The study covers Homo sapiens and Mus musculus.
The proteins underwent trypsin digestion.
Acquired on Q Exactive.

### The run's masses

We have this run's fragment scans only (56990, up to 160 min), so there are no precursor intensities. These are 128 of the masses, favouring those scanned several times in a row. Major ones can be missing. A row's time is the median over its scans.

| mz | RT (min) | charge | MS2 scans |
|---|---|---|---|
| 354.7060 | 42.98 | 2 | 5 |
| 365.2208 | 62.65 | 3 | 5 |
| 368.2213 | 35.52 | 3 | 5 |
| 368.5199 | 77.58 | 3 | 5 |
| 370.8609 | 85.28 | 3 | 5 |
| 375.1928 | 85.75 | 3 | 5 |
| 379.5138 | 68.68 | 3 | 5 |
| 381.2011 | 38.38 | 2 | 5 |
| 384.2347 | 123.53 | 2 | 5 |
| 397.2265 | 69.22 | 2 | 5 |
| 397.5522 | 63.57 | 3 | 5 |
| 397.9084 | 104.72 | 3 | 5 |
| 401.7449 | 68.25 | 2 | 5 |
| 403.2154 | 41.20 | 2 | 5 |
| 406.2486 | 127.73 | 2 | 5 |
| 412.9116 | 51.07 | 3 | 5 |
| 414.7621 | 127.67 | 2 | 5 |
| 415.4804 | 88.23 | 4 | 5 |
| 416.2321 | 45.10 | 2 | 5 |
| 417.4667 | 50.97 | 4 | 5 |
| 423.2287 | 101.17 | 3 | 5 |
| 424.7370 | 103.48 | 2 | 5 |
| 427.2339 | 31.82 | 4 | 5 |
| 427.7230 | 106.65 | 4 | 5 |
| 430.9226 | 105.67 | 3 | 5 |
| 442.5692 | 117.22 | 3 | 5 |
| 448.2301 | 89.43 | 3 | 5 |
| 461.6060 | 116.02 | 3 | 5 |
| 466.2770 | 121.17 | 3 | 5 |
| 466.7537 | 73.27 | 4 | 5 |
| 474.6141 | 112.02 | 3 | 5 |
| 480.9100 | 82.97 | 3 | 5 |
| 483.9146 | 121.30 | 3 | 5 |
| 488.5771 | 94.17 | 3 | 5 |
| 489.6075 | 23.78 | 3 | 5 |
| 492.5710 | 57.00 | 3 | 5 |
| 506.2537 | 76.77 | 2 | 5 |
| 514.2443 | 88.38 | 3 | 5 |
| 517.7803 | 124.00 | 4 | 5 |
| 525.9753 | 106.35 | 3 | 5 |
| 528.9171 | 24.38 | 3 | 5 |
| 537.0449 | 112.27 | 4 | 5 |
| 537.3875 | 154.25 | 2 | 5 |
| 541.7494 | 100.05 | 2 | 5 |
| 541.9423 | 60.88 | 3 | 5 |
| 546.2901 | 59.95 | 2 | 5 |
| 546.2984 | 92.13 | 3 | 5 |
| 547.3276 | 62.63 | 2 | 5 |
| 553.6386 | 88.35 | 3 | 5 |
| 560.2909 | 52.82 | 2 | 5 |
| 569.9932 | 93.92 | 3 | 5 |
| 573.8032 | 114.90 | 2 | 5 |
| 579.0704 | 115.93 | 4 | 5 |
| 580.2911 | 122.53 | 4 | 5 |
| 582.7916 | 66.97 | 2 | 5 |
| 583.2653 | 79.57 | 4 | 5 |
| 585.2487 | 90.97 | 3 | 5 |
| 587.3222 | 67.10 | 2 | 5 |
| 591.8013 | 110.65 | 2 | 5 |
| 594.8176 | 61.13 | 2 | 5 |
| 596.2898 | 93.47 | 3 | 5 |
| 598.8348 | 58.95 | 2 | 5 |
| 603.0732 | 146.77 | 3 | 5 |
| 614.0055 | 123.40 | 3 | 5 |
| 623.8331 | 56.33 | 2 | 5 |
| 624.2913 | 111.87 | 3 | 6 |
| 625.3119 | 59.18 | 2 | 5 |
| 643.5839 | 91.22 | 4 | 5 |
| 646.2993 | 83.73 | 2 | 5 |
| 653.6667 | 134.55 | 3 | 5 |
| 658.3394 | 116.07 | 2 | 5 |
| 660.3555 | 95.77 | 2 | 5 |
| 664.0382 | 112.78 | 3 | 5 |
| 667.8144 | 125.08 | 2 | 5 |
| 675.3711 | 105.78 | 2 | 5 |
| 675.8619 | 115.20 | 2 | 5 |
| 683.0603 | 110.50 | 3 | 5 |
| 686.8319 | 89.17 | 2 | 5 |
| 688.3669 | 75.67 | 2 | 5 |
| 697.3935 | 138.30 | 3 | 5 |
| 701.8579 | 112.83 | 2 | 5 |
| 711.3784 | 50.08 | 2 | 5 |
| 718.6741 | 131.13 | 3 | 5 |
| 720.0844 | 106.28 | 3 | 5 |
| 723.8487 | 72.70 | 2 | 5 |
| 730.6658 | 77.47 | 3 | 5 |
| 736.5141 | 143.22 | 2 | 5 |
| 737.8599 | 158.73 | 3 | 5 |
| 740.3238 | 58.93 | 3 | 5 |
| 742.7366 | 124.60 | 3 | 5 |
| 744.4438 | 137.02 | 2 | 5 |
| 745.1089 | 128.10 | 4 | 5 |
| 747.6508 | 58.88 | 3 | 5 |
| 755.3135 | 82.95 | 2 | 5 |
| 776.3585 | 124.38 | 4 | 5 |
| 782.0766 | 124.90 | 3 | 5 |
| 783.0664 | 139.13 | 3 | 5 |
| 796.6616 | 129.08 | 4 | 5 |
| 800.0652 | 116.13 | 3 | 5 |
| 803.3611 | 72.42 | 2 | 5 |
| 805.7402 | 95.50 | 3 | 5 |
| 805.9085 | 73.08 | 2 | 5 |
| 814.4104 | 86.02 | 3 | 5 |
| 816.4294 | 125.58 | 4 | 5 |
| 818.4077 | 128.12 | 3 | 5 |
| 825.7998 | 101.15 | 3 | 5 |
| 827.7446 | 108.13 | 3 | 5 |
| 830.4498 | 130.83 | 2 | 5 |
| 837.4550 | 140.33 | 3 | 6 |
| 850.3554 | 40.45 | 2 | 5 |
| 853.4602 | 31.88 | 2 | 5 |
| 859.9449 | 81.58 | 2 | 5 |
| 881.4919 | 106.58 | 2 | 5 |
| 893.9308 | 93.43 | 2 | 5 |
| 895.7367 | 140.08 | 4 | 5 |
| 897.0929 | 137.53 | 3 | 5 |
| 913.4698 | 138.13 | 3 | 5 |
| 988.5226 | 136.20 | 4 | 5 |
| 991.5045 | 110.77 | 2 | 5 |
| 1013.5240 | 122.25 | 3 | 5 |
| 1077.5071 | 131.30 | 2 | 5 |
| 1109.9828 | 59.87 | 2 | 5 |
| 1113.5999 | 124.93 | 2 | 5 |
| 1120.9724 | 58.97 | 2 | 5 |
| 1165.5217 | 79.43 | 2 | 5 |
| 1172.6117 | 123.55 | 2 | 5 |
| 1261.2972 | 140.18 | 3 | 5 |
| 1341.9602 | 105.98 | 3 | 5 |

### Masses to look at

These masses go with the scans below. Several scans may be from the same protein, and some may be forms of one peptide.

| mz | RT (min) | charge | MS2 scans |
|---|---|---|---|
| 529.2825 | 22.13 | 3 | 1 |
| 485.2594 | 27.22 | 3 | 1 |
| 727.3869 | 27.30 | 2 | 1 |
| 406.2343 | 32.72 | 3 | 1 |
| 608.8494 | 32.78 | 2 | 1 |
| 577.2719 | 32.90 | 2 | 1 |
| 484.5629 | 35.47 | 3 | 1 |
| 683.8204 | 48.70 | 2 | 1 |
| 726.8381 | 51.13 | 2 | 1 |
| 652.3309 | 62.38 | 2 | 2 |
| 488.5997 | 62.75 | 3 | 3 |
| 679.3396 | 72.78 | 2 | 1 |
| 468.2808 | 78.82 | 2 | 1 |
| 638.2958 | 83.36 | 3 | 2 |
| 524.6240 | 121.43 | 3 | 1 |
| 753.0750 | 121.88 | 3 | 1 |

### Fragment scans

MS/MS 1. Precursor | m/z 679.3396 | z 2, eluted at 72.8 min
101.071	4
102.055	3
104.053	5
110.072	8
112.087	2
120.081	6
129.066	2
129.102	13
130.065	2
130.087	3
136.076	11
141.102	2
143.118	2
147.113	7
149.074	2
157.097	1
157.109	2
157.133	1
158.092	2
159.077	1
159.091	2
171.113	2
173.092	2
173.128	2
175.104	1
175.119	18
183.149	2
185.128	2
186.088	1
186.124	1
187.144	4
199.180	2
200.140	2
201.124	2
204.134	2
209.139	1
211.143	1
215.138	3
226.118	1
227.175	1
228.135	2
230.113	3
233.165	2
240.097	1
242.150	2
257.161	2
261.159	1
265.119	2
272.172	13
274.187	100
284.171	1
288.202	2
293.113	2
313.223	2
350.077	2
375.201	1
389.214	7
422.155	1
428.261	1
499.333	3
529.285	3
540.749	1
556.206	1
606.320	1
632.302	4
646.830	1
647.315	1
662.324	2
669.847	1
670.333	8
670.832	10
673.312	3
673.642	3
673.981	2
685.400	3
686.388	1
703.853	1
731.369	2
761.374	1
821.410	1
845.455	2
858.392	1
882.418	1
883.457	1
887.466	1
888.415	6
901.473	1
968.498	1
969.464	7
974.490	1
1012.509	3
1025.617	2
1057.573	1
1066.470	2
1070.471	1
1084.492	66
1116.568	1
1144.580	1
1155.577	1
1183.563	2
Candidate: LFNLSKEDDVR plus a sodium ion in place of a proton (+21.982 Da), site not determined
Conf.: high
Protein: Small ribosomal subunit protein eS6 (RPS6, P62753)
Matched peaks: 175.119 [y1], 274.187 [y2], 389.214 [y3], 261.159 [b2], 375.201 [b3], 969.464 [b8], 1084.492 [b9], 1183.563 [b10], 157.109 [y1-H2O], 158.092 [y1-NH3], 257.161 [y2-NH3], 540.749 [y9-NH3^2], 685.400 [b6-H2O], 686.388 [b6-NH3], 233.165 [a2], 670.333 [prec-H2O^2], 670.832 [prec-NH3^2], 173.128 [internal-LS-CO], 200.140 [internal-NL-CO], 201.124 [internal-LS], 228.135 [internal-NL], 112.087 [R-NH3 immonium], 120.081 [F immonium]

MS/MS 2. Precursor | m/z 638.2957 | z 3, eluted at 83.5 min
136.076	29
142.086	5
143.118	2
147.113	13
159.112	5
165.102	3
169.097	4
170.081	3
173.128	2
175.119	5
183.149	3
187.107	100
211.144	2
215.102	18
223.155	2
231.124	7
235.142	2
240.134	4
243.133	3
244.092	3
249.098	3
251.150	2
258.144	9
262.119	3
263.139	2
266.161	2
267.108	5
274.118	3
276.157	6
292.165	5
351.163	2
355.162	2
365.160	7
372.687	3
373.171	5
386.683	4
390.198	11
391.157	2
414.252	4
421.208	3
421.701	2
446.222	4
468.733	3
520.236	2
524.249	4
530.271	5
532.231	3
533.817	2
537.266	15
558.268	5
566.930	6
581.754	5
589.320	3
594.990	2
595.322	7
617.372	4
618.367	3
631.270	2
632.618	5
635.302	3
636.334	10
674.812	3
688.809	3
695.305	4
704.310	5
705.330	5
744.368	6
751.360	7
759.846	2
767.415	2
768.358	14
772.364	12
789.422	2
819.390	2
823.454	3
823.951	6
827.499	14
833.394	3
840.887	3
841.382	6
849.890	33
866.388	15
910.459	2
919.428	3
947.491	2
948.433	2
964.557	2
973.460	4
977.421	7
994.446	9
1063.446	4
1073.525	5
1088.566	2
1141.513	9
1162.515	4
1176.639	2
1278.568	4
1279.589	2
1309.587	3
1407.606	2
Candidate: DVYKEHFQDDVFNEK
Conf.: very high
Protein: Nicotinamide phosphoribosyltransferase (NAMPT, P43490)
Matched peaks: 147.113 [y1], 276.157 [y2], 390.198 [y3], 537.266 [y4], 636.334 [y5], 751.360 [y6], 866.388 [y7], 994.446 [y8], 1141.513 [y9], 1278.568 [y10], 1407.606 [y11], 704.310 [y11^2], 768.358 [y12^2], 849.890 [y13^2], 566.930 [y13^3], 215.102 [b2], 635.302 [b5], 772.364 [b6], 386.683 [b6^2], 919.428 [b7], 524.249 [b8^2], 1162.515 [b9], 688.809 [b11^2], 258.144 [y2-H2O], 373.171 [y3-NH3], 520.236 [y4-NH3], 977.421 [y8-NH3], 631.270 [y10-NH3^2], 695.305 [y11-H2O^2], 759.846 [y12-NH3^2], 840.887 [y13-H2O^2], 841.382 [y13-NH3^2], 187.107 [a2], 744.368 [a6], 632.618 [prec-NH3^3], 235.142 [internal-VY-CO], 244.092 [internal-QD], 249.098 [internal-EH-H2O], 262.119 [internal-FN], 263.139 [internal-VY], 267.108 [internal-EH], 292.165 [internal-YK], 421.208 [internal-YKE], 558.268 [internal-YKEH], 136.076 [Y immonium]

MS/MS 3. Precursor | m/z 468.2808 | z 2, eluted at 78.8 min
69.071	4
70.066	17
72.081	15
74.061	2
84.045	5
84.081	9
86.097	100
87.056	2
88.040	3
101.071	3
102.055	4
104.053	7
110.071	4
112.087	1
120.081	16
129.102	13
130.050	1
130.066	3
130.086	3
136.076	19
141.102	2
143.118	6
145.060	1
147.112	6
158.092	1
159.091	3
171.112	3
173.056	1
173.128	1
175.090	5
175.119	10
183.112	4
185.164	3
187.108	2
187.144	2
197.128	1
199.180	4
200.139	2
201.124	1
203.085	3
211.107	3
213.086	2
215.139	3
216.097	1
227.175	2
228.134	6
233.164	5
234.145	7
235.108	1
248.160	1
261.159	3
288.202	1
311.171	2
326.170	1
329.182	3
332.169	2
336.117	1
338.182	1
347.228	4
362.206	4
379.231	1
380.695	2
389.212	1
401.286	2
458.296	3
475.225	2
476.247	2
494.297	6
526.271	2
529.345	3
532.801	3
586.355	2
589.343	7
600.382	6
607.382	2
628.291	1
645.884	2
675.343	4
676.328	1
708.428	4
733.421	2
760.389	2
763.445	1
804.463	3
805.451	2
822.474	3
Candidate: INTIFISK
Conf.: very high
Protein: General transcription and DNA repair factor IIH helicase/translocase subunit XPB (ERCC3, P19447)
Matched peaks: 147.112 [y1], 234.145 [y2], 347.228 [y3], 494.297 [y4], 607.382 [y5], 708.428 [y6], 822.474 [y7], 228.134 [b2], 329.182 [b3], 129.102 [y1-H2O], 130.086 [y1-NH3], 804.463 [y7-H2O], 805.451 [y7-NH3], 211.107 [b2-NH3], 311.171 [b3-H2O], 200.139 [a2], 173.128 [internal-IS-CO], 183.112 [internal-IS-H2O], 187.144 [internal-TI-CO], 197.128 [internal-TI-H2O], 201.124 [internal-IS], 215.139 [internal-TI], 216.097 [internal-NT], 233.164 [internal-IF-CO], 261.159 [internal-IF], 362.206 [internal-TIF], 476.247 [internal-NTIF], 74.061 [T immonium], 84.081 [K-NH3 immonium], 86.097 [L/I immonium], 87.056 [N immonium], 120.081 [F immonium]
Probably mixed in: DGYAQILR/2 at m/z 468.25, with 173.056 [b2], 175.119 [y1], 288.202 [y2], 336.117 [b3], 401.286 [y3], 529.345 [y4], 600.382 [y5], 763.445 [y6]

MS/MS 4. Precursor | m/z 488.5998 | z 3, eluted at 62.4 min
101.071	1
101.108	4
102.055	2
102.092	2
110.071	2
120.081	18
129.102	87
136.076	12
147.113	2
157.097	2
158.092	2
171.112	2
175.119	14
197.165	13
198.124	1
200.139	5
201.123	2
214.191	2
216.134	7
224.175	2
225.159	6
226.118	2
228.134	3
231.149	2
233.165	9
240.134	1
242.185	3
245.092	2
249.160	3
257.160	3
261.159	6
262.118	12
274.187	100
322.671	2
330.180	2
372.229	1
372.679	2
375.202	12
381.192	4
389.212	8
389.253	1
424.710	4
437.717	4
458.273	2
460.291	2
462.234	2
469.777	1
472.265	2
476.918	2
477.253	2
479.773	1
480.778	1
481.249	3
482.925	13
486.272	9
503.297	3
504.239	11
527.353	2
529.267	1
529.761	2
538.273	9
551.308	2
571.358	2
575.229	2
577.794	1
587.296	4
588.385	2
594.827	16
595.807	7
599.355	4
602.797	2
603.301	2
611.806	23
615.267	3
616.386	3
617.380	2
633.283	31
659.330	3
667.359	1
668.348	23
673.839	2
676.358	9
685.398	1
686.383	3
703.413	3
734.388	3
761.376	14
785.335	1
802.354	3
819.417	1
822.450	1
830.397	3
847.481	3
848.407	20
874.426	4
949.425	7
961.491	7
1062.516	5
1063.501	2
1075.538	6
Compared with scan 1, the neutral mass is about 106.11 Da heavier. The peaks in common include that scan's y1, y2 and y3.
Candidate: KLFNLSKEDDVR
Conf.: very high
Protein: Small ribosomal subunit protein eS6 (RPS6, P62753)
Matched peaks: 175.119 [y1], 274.187 [y2], 389.212 [y3], 504.239 [y4], 633.283 [y5], 761.376 [y6], 381.192 [y6^2], 848.407 [y7], 424.710 [y7^2], 961.491 [y8], 481.249 [y8^2], 1075.538 [y9], 538.273 [y9^2], 611.806 [y10^2], 668.348 [y11^2], 242.185 [b2], 389.253 [b3], 503.297 [b4], 616.386 [b5], 703.413 [b6], 480.778 [b8^2], 595.807 [b10^2], 158.092 [y1-NH3], 257.160 [y2-NH3], 615.267 [y5-H2O], 372.679 [y6-NH3^2], 830.397 [y7-H2O], 529.267 [y9-H2O^2], 529.761 [y9-NH3^2], 602.797 [y10-H2O^2], 224.175 [b2-H2O], 225.159 [b2-NH3], 372.229 [b3-NH3], 486.272 [b4-NH3], 599.355 [b5-NH3], 685.398 [b6-H2O], 686.383 [b6-NH3], 472.265 [b8-NH3^2], 587.296 [b10-NH3^2], 101.108 [a1], 214.191 [a2], 588.385 [a5], 482.925 [prec-NH3^3], 198.124 [internal-SK-H2O], 200.139 [internal-NL-CO], 201.123 [internal-LS], 216.134 [internal-SK], 228.134 [internal-NL], 233.165 [internal-LF-CO], 261.159 [internal-LF], 262.118 [internal-FN], 375.202 [internal-LFN], 462.234 [internal-FNLS], 102.055 [E immonium], 120.081 [F immonium], 603.301 [y10-H2O^2 13C]

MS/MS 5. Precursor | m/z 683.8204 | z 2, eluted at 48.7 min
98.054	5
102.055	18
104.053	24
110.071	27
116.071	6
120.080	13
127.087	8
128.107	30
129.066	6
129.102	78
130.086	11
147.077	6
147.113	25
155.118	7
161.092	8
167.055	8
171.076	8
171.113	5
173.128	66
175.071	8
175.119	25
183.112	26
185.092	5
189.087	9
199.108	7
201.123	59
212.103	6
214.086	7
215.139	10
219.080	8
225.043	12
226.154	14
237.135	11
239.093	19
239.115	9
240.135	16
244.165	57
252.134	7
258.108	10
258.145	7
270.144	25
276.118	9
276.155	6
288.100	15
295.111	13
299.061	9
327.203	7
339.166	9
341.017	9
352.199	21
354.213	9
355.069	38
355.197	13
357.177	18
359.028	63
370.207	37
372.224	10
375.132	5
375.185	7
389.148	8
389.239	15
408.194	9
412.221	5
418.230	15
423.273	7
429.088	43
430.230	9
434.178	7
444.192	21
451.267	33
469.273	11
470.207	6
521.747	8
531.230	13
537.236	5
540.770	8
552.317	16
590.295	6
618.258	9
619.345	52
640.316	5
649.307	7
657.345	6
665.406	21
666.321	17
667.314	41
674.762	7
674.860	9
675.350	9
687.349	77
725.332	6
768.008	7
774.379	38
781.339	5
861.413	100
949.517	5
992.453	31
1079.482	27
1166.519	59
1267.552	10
Candidate: VTSSMSSPSMQPK
Conf.: very high
Protein: Liprin-alpha-1 (PPFIA1, Q13136)
Matched peaks: 147.113 [y1], 244.165 [y2], 372.224 [y3], 590.295 [y5], 687.349 [y6], 774.379 [y7], 861.413 [y8], 992.453 [y9], 1079.482 [y10], 1166.519 [y11], 201.123 [b2], 375.185 [b4], 129.102 [y1-H2O], 130.086 [y1-NH3], 226.154 [y2-H2O], 354.213 [y3-H2O], 355.197 [y3-NH3], 183.112 [b2-H2O], 270.144 [b3-H2O], 357.177 [b4-H2O], 173.128 [a2], 258.108 [internal-TSS-H2O], 276.118 [internal-TSS], 444.192 [internal-PSMQ], 104.053 [M immonium]

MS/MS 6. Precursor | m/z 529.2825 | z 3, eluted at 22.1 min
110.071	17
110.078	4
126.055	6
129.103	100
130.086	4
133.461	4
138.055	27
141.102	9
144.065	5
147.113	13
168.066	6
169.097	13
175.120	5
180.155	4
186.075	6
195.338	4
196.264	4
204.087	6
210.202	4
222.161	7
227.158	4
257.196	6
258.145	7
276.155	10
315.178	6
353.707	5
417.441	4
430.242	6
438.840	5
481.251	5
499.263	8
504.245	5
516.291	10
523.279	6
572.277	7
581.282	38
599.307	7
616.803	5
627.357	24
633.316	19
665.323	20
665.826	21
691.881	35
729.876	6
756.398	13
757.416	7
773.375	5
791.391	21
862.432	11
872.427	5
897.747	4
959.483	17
Candidate: KKPAPGPHSSPPEEK
Conf.: very high
Protein: Paired amphipathic helix protein Sin3b (SIN3B, O75182)
Matched peaks: 147.113 [y1], 276.155 [y2], 599.307 [y5], 773.375 [y7], 504.245 [y9^2], 581.282 [y11^2], 616.803 [y12^2], 665.323 [y13^2], 257.196 [b2], 129.103 [b2^2], 130.086 [y1-NH3], 258.145 [y2-H2O], 572.277 [y11-H2O^2], 523.279 [prec-H2O^3], 141.102 [internal-PA-CO], 169.097 [internal-PA], 110.071 [H immonium], 665.826 [y13^2 13C]

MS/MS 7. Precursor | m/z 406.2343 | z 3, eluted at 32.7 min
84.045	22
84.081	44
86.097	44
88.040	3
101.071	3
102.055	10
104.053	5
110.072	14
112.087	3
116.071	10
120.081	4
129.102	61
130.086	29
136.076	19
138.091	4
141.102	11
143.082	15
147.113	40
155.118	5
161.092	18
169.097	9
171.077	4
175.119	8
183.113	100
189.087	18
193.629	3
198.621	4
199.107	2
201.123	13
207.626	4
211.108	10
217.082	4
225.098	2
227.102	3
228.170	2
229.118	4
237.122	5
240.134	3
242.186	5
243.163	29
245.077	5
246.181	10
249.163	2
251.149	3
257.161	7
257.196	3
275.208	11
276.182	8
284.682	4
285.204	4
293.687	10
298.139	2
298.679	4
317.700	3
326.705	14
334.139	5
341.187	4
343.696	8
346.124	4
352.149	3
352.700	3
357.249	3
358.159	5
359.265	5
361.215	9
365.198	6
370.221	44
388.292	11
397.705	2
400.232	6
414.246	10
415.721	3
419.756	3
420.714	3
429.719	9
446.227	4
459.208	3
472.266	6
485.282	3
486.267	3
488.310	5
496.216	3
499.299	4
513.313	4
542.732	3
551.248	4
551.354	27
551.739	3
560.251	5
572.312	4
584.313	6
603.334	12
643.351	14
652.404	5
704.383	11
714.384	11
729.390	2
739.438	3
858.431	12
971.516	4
Candidate: RKEVTDEIVK
Conf.: very high
Protein: Tryptophan--tRNA ligase, cytoplasmic (WARS1, P23381)
Matched peaks: 147.113 [y1], 246.181 [y2], 359.265 [y3], 488.310 [y4], 603.334 [y5], 704.383 [y6], 285.204 [b2], 414.246 [b3], 207.626 [b3^2], 513.313 [b4], 257.161 [b4^2], 729.390 [b6], 365.198 [b6^2], 858.431 [b7], 429.719 [b7^2], 971.516 [b8], 486.267 [b8^2], 129.102 [y1-H2O], 130.086 [y1-NH3], 228.170 [y2-H2O], 198.621 [b3-H2O^2], 298.679 [b5-H2O^2], 420.714 [b7-H2O^2], 400.232 [prec-H2O^3], 346.124 [internal-TDE], 358.159 [internal-DEI], 459.208 [internal-TDEI], 84.045 [E-H2O immonium], 84.081 [K-NH3 immonium], 86.097 [L/I immonium], 88.040 [D immonium], 102.055 [E immonium], 112.087 [R-NH3 immonium]

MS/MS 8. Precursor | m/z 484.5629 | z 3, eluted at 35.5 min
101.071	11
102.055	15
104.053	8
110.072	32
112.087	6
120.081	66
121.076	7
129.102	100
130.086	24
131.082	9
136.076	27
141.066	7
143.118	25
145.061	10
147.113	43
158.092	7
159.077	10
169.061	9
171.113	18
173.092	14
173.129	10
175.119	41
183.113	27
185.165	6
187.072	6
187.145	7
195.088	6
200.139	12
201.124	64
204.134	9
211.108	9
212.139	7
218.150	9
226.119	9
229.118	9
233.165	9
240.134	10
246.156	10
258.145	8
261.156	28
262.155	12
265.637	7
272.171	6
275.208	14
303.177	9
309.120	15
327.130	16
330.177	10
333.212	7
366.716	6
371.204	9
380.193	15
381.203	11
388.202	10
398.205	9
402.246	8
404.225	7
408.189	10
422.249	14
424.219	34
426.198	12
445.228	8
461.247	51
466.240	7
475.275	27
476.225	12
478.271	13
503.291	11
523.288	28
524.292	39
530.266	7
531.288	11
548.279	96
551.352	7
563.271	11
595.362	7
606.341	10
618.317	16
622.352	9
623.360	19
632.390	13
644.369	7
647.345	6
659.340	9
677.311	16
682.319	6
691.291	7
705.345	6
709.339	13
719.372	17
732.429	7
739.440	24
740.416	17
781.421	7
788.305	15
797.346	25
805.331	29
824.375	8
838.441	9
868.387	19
Candidate: KMQMDGNVSGTQR
Conf.: very high
Protein: Liprin-alpha-1 (PPFIA1, Q13136)
Matched peaks: 175.119 [y1], 303.177 [y2], 404.225 [y3], 461.247 [y4], 548.279 [y5], 647.345 [y6], 381.203 [y7^2], 388.202 [b3], 691.291 [b6], 805.331 [b7], 158.092 [y1-NH3], 530.266 [y5-H2O], 265.637 [y5-H2O^2], 788.305 [b7-NH3], 101.071 [Q immonium], 104.053 [M immonium], 112.087 [R-NH3 immonium]
Probably mixed in: EGGTVVYGGK/2 at m/z 483.75, with 147.113 [y1], 187.072 [b2], 204.134 [y2], 261.156 [y3], 424.219 [y4], 523.288 [y5], 622.352 [y6]

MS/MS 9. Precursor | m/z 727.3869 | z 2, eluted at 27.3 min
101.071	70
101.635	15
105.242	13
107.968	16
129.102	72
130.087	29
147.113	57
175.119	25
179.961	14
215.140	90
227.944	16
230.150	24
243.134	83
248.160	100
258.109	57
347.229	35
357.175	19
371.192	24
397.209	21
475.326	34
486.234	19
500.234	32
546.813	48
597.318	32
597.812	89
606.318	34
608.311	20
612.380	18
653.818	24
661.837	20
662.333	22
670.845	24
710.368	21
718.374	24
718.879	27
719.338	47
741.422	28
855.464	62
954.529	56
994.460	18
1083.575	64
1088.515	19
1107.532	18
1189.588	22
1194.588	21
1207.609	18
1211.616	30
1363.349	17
Candidate: LEQEVNEHKVTK
Conf.: very high
Protein: Rho-associated protein kinase 1 (ROCK1, Q13464)
Matched peaks: 147.113 [y1], 248.160 [y2], 347.229 [y3], 475.326 [y4], 612.380 [y5], 741.422 [y6], 855.464 [y7], 954.529 [y8], 1083.575 [y9], 1211.616 [y10], 606.318 [y10^2], 670.845 [y11^2], 243.134 [b2], 371.192 [b3], 500.234 [b4], 1107.532 [b9], 129.102 [y1-H2O], 130.087 [y1-NH3], 230.150 [y2-H2O], 1194.588 [y10-NH3], 597.318 [y10-H2O^2], 597.812 [y10-NH3^2], 661.837 [y11-H2O^2], 662.333 [y11-NH3^2], 1189.588 [b10-NH3], 215.140 [a2], 718.374 [prec-H2O^2], 718.879 [prec-NH3^2], 258.109 [internal-EQ], 357.175 [internal-QEV], 101.071 [Q immonium]

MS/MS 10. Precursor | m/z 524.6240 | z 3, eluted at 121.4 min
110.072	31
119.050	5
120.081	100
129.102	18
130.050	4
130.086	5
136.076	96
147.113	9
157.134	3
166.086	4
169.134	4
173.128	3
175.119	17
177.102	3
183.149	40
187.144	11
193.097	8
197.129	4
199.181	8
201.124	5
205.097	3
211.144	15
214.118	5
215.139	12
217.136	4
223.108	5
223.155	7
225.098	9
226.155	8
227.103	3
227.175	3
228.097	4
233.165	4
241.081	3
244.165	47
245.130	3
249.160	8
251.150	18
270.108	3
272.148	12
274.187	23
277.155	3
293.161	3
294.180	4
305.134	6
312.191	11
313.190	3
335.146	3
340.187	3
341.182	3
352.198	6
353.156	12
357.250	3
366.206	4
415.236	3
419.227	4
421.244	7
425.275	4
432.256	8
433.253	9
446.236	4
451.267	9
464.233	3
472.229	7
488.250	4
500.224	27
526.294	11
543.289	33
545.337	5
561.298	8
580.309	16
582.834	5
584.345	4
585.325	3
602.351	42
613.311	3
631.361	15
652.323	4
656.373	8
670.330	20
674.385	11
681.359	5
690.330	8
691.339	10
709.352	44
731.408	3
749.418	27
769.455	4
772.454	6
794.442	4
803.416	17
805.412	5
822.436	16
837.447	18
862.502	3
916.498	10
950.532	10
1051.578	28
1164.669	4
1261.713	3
Candidate: KMGFPEIILPGDVR
Conf.: high
Protein: Dedicator of cytokinesis protein 5 (DOCK5, Q9H7D0)
Matched peaks: 175.119 [y1], 274.187 [y2], 446.236 [y4], 543.289 [y5], 272.148 [y5^2], 656.373 [y6], 769.455 [y7], 464.233 [b4], 690.330 [b6], 803.416 [b7], 916.498 [b8], 270.108 [internal-PGD], 340.187 [internal-PEI], 120.081 [F immonium]
Probably mixed in: HSQFIGYPITLYLEKER/4 at m/z 524.28, with 225.098 [b2], 353.156 [b3], 432.256 [y3], 500.224 [b4], 561.298 [y4], 613.311 [b5], 670.330 [b6], 674.385 [y5], 837.447 [y6], 950.532 [y7], 1051.578 [y8], 1164.669 [y9], 1261.713 [y10]

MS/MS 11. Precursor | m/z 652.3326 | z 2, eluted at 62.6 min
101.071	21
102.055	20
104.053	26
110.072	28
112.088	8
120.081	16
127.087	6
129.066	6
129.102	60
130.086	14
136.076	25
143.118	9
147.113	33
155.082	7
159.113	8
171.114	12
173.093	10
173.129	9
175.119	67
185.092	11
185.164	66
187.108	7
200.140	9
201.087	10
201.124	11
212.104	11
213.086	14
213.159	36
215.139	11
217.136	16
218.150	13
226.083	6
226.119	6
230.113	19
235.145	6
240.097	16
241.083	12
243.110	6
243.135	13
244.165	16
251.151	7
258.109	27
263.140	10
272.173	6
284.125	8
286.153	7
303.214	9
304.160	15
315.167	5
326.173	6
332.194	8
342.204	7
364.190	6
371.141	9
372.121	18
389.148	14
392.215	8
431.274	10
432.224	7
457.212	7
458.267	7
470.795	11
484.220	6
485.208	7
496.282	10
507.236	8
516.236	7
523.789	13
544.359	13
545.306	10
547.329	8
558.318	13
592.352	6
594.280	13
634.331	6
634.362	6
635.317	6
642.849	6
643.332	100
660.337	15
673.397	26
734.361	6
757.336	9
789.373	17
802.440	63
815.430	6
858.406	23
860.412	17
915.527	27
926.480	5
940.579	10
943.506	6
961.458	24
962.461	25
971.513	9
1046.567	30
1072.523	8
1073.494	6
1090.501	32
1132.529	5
Candidate: QEMIEELQKR
Conf.: high
Protein: General transcription and DNA repair factor IIH helicase/translocase subunit XPB (ERCC3, P19447)
Matched peaks: 175.119 [y1], 303.214 [y2], 431.274 [y3], 544.359 [y4], 673.397 [y5], 802.440 [y6], 915.527 [y7], 458.267 [y7^2], 1046.567 [y8], 523.789 [y8^2], 258.109 [b2], 389.148 [b3], 240.097 [b2-H2O], 241.083 [b2-NH3], 371.141 [b3-H2O], 372.121 [b3-NH3], 484.220 [b4-H2O], 485.208 [b4-NH3], 101.071 [a1], 230.113 [a2], 643.332 [prec-H2O^2], 102.055 [E immonium], 104.053 [M immonium], 112.088 [R-NH3 immonium]

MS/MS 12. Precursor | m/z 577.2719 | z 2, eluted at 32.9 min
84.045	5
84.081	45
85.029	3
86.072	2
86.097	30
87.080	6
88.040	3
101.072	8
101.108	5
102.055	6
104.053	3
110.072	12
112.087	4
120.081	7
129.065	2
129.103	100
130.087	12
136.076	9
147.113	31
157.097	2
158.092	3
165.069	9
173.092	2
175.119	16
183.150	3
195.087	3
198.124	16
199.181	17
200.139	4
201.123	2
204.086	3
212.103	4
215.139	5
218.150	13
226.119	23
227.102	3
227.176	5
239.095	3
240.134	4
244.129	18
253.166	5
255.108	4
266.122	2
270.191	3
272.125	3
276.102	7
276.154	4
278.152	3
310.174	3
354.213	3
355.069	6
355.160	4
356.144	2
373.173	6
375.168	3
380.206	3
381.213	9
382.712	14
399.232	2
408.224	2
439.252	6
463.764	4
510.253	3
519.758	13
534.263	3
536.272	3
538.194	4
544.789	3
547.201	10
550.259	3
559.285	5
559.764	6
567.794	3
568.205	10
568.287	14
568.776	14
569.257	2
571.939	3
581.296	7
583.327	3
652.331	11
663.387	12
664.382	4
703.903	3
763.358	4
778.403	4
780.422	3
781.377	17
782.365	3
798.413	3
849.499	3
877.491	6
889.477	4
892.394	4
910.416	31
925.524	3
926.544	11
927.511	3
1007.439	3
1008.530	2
Candidate: N[Deamidated]KEEAAEYAK
Conf.: very high
Protein: Small ribosomal subunit protein eS6 (RPS6, P62753)
Matched peaks: 147.113 [y1], 218.150 [y2], 381.213 [y3], 510.253 [y4], 581.296 [y5], 652.331 [y6], 781.377 [y7], 910.416 [y8], 519.758 [y9^2], 244.129 [b2], 373.173 [b3], 1007.439 [b9], 129.103 [y1-H2O], 130.087 [y1-NH3], 200.139 [y2-H2O], 201.123 [y2-NH3], 763.358 [y7-H2O], 892.394 [y8-H2O], 226.119 [b2-H2O], 227.102 [b2-NH3], 355.160 [b3-H2O], 356.144 [b3-NH3], 88.040 [a1], 272.125 [internal-EAA], 84.045 [E-H2O immonium], 84.081 [K-NH3 immonium], 101.108 [K immonium], 102.055 [E immonium], 136.076 [Y immonium]

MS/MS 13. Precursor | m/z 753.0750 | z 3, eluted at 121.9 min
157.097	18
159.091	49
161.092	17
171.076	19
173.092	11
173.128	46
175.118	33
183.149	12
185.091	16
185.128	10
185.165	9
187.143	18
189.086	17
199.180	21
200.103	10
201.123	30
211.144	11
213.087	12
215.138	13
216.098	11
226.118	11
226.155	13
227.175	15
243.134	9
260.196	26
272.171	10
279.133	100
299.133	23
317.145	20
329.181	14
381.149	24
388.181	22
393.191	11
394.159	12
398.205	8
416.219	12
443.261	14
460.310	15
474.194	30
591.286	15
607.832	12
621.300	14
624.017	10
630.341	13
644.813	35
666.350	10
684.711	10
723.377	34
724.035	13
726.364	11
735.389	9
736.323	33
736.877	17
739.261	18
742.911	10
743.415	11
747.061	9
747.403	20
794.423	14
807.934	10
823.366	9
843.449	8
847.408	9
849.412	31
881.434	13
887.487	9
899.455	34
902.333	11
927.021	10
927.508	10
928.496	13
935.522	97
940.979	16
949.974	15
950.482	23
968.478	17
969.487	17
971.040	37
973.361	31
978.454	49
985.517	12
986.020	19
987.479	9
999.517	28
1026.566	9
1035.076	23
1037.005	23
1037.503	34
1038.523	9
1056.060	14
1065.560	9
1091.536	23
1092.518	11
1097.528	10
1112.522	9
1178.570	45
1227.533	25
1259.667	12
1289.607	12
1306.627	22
Candidate: STQAPLIIRPDSGNPLDTVLK with a sodium ion in place of a proton (+21.982 Da); the site is not settled
Conf.: low
Protein: Nicotinamide phosphoribosyltransferase (NAMPT, P43490), if the peptide is right
Matched peaks: 260.196 [y2], 460.310 [y4], 935.522 [y17^2], 971.040 [y18^2], 1035.076 [y19^2], 189.086 [b2], 317.145 [b3], 388.181 [b4], 607.832 [b11^2], 736.877 [b14^2], 899.455 [b17^2], 949.974 [b18^2], 999.517 [b19^2], 1056.060 [b20^2], 171.076 [b2-H2O], 299.133 [b3-H2O], 940.979 [b18-H2O^2], 161.092 [a2], 747.403 [prec-NH3^3], 398.205 [internal-TQAP], 950.482 [b18^2 13C]

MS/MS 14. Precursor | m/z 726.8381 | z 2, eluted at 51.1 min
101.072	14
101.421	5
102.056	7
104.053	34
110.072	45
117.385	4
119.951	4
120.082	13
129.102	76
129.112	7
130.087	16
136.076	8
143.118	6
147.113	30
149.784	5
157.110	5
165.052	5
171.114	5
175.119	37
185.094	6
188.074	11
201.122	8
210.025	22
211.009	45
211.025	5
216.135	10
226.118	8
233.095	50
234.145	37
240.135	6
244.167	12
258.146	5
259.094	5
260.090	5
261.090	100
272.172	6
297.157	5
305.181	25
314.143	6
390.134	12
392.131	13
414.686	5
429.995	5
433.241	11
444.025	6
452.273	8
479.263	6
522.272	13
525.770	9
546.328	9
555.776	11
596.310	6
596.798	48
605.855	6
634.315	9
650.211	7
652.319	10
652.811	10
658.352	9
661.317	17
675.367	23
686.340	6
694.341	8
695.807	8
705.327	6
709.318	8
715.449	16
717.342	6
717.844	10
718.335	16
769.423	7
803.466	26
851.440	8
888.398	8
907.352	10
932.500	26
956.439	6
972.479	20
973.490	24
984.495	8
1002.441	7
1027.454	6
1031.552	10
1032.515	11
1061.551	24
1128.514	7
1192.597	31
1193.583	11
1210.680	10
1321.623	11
Candidate: MEMEEKELQASK
Conf.: very high
Protein: Dedicator of cytokinesis protein 5 (DOCK5, Q9H7D0)
Matched peaks: 147.113 [y1], 234.145 [y2], 305.181 [y3], 433.241 [y4], 546.328 [y5], 675.367 [y6], 803.466 [y7], 932.500 [y8], 1061.551 [y9], 1192.597 [y10], 596.798 [y10^2], 1321.623 [y11], 661.317 [y11^2], 261.090 [b2], 392.131 [b3], 650.211 [b5], 907.352 [b7], 129.102 [y1-H2O], 130.087 [y1-NH3], 216.135 [y2-H2O], 522.272 [y9-H2O^2], 652.319 [y11-H2O^2], 652.811 [y11-NH3^2], 233.095 [a2], 240.135 [internal-EK-H2O], 258.146 [internal-EK], 259.094 [internal-EE], 390.134 [internal-EME], 101.072 [Q immonium], 102.056 [E immonium], 104.053 [M immonium]

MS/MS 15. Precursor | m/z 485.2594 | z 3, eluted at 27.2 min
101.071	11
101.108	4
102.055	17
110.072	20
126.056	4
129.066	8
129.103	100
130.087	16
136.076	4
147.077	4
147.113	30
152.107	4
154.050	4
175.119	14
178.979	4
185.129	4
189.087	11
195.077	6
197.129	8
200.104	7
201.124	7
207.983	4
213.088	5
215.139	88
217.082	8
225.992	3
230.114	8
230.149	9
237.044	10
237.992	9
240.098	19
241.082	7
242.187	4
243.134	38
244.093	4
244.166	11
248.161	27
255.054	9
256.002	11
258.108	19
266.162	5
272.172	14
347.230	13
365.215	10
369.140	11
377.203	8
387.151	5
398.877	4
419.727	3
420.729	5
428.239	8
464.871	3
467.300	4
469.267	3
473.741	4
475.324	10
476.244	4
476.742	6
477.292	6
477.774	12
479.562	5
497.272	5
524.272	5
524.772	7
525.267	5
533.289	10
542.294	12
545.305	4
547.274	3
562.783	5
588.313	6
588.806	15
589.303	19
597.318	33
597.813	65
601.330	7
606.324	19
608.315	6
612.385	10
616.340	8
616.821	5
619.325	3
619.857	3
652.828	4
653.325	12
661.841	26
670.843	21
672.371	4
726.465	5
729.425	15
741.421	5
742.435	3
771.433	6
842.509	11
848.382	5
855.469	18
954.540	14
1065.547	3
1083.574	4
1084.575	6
Same neutral mass as scan 9, in a different charge state and at about the same time. Recurring here: that scan's y4, y5, y6, y7, y8, y9, y10^2 and y11^2.
Candidate: LEQEVNEHKVTK
Conf.: very high
Protein: Rho-associated protein kinase 1 (ROCK1, Q13464)
Matched peaks: 147.113 [y1], 248.161 [y2], 347.230 [y3], 475.324 [y4], 612.385 [y5], 741.421 [y6], 855.469 [y7], 428.239 [y7^2], 954.540 [y8], 477.774 [y8^2], 1083.574 [y9], 542.294 [y9^2], 606.324 [y10^2], 670.843 [y11^2], 243.134 [b2], 129.103 [y1-H2O], 130.087 [y1-NH3], 230.149 [y2-H2O], 419.727 [y7-NH3^2], 533.289 [y9-H2O^2], 597.318 [y10-H2O^2], 597.813 [y10-NH3^2], 661.841 [y11-H2O^2], 215.139 [a2], 201.124 [internal-VT], 230.114 [internal-EQ-CO], 240.098 [internal-EQ-H2O], 244.093 [internal-NE], 258.108 [internal-EQ], 266.162 [internal-HK], 369.140 [internal-EQE-H2O], 387.151 [internal-EQE], 101.071 [Q immonium], 101.108 [K immonium], 102.055 [E immonium], 110.072 [H immonium]

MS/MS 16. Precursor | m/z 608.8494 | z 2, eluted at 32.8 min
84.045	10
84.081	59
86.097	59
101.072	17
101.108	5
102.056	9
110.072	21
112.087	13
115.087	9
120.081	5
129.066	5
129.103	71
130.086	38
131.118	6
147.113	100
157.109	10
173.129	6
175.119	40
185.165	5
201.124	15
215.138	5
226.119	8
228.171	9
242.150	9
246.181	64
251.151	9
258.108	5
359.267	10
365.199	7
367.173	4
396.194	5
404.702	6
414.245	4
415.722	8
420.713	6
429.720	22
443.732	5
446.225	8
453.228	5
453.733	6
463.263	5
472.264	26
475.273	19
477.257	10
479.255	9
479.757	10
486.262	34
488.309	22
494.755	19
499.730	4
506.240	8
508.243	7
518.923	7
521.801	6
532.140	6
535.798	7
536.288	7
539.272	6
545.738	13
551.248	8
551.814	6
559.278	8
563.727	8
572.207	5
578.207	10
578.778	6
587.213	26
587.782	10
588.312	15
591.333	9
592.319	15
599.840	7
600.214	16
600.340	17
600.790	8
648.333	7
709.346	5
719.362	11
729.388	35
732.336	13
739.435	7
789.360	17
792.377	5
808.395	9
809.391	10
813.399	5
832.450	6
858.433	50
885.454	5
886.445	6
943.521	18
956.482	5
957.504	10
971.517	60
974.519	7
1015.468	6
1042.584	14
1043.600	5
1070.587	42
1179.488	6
Same neutral mass as scan 7, at another charge and at about the same time. Shared peaks include that scan's b7, b7^2, b8, b8^2, y1, y2, y3 and y4.
Candidate: RKEVTDEIVK
Conf.: very high
Protein: Tryptophan--tRNA ligase, cytoplasmic (WARS1, P23381)
Matched peaks: 147.113 [y1], 246.181 [y2], 359.267 [y3], 488.309 [y4], 414.245 [b3], 729.388 [b6], 365.199 [b6^2], 858.433 [b7], 429.720 [b7^2], 971.517 [b8], 486.262 [b8^2], 1070.587 [b9], 535.798 [b9^2], 129.103 [y1-H2O], 130.086 [y1-NH3], 228.171 [y2-H2O], 1042.584 [y9-H2O], 420.713 [b7-H2O^2], 477.257 [b8-H2O^2], 943.521 [a8], 599.840 [prec-H2O^2], 600.340 [prec-NH3^2], 173.129 [internal-VT-CO], 201.124 [internal-VT], 84.045 [E-H2O immonium], 84.081 [K-NH3 immonium], 86.097 [L/I immonium], 101.108 [K immonium], 102.056 [E immonium], 112.087 [R-NH3 immonium]

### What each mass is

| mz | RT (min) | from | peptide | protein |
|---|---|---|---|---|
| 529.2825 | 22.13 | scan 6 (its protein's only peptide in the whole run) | KKPAPGPHSSPPEEK | SIN3B (rests on one peptide) |
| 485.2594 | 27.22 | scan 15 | LEQEVNEHKVTK | ROCK1 |
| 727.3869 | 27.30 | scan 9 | LEQEVNEHKVTK | ROCK1 |
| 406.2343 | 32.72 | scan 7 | RKEVTDEIVK | WARS1 |
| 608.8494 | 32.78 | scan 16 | RKEVTDEIVK | WARS1 |
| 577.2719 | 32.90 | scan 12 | N[Deamidated]KEEAAEYAK | RPS6 |
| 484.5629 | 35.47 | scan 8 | KMQMDGNVSGTQR | PPFIA1 |
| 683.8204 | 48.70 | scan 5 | VTSSMSSPSMQPK | PPFIA1 |
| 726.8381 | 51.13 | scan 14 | MEMEEKELQASK | DOCK5 |
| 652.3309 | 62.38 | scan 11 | QEMIEELQKR | ERCC3 |
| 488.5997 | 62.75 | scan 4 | KLFNLSKEDDVR | RPS6 |
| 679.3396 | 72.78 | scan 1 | LFNLSKEDDVR plus a sodium ion in place of a proton (+21.982 Da), site not determined | RPS6 |
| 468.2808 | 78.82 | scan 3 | INTIFISK | ERCC3 |
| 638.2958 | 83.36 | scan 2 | DVYKEHFQDDVFNEK | NAMPT |
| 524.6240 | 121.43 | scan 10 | KMGFPEIILPGDVR | DOCK5 |
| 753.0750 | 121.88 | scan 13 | STQAPLIIRPDSGNPLDTVLK plus a sodium ion in place of a proton (+21.982 Da), site not determined (only a guess) | NAMPT, if the peptide is right |

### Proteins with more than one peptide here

- Scans 1, 4 and 12: 3 peptides of Small ribosomal subunit protein eS6 (RPS6, P62753). These scans cover residues 143-154 and 202-211 of its 249 residues.
- Scans 3 and 11: 2 peptides of General transcription and DNA repair factor IIH helicase/translocase subunit XPB (ERCC3, P19447). These scans cover residues 274-283 and 602-609 of its 782 residues.
- Scans 5 and 8: 2 peptides of Liprin-alpha-1 (PPFIA1, Q13136). These scans cover residues 1166-1191 of its 1202 residues.
- Scans 10 and 14: 2 peptides of Dedicator of cytokinesis protein 5 (DOCK5, Q9H7D0). These scans cover residues 430-443 and 593-604 of its 1870 residues.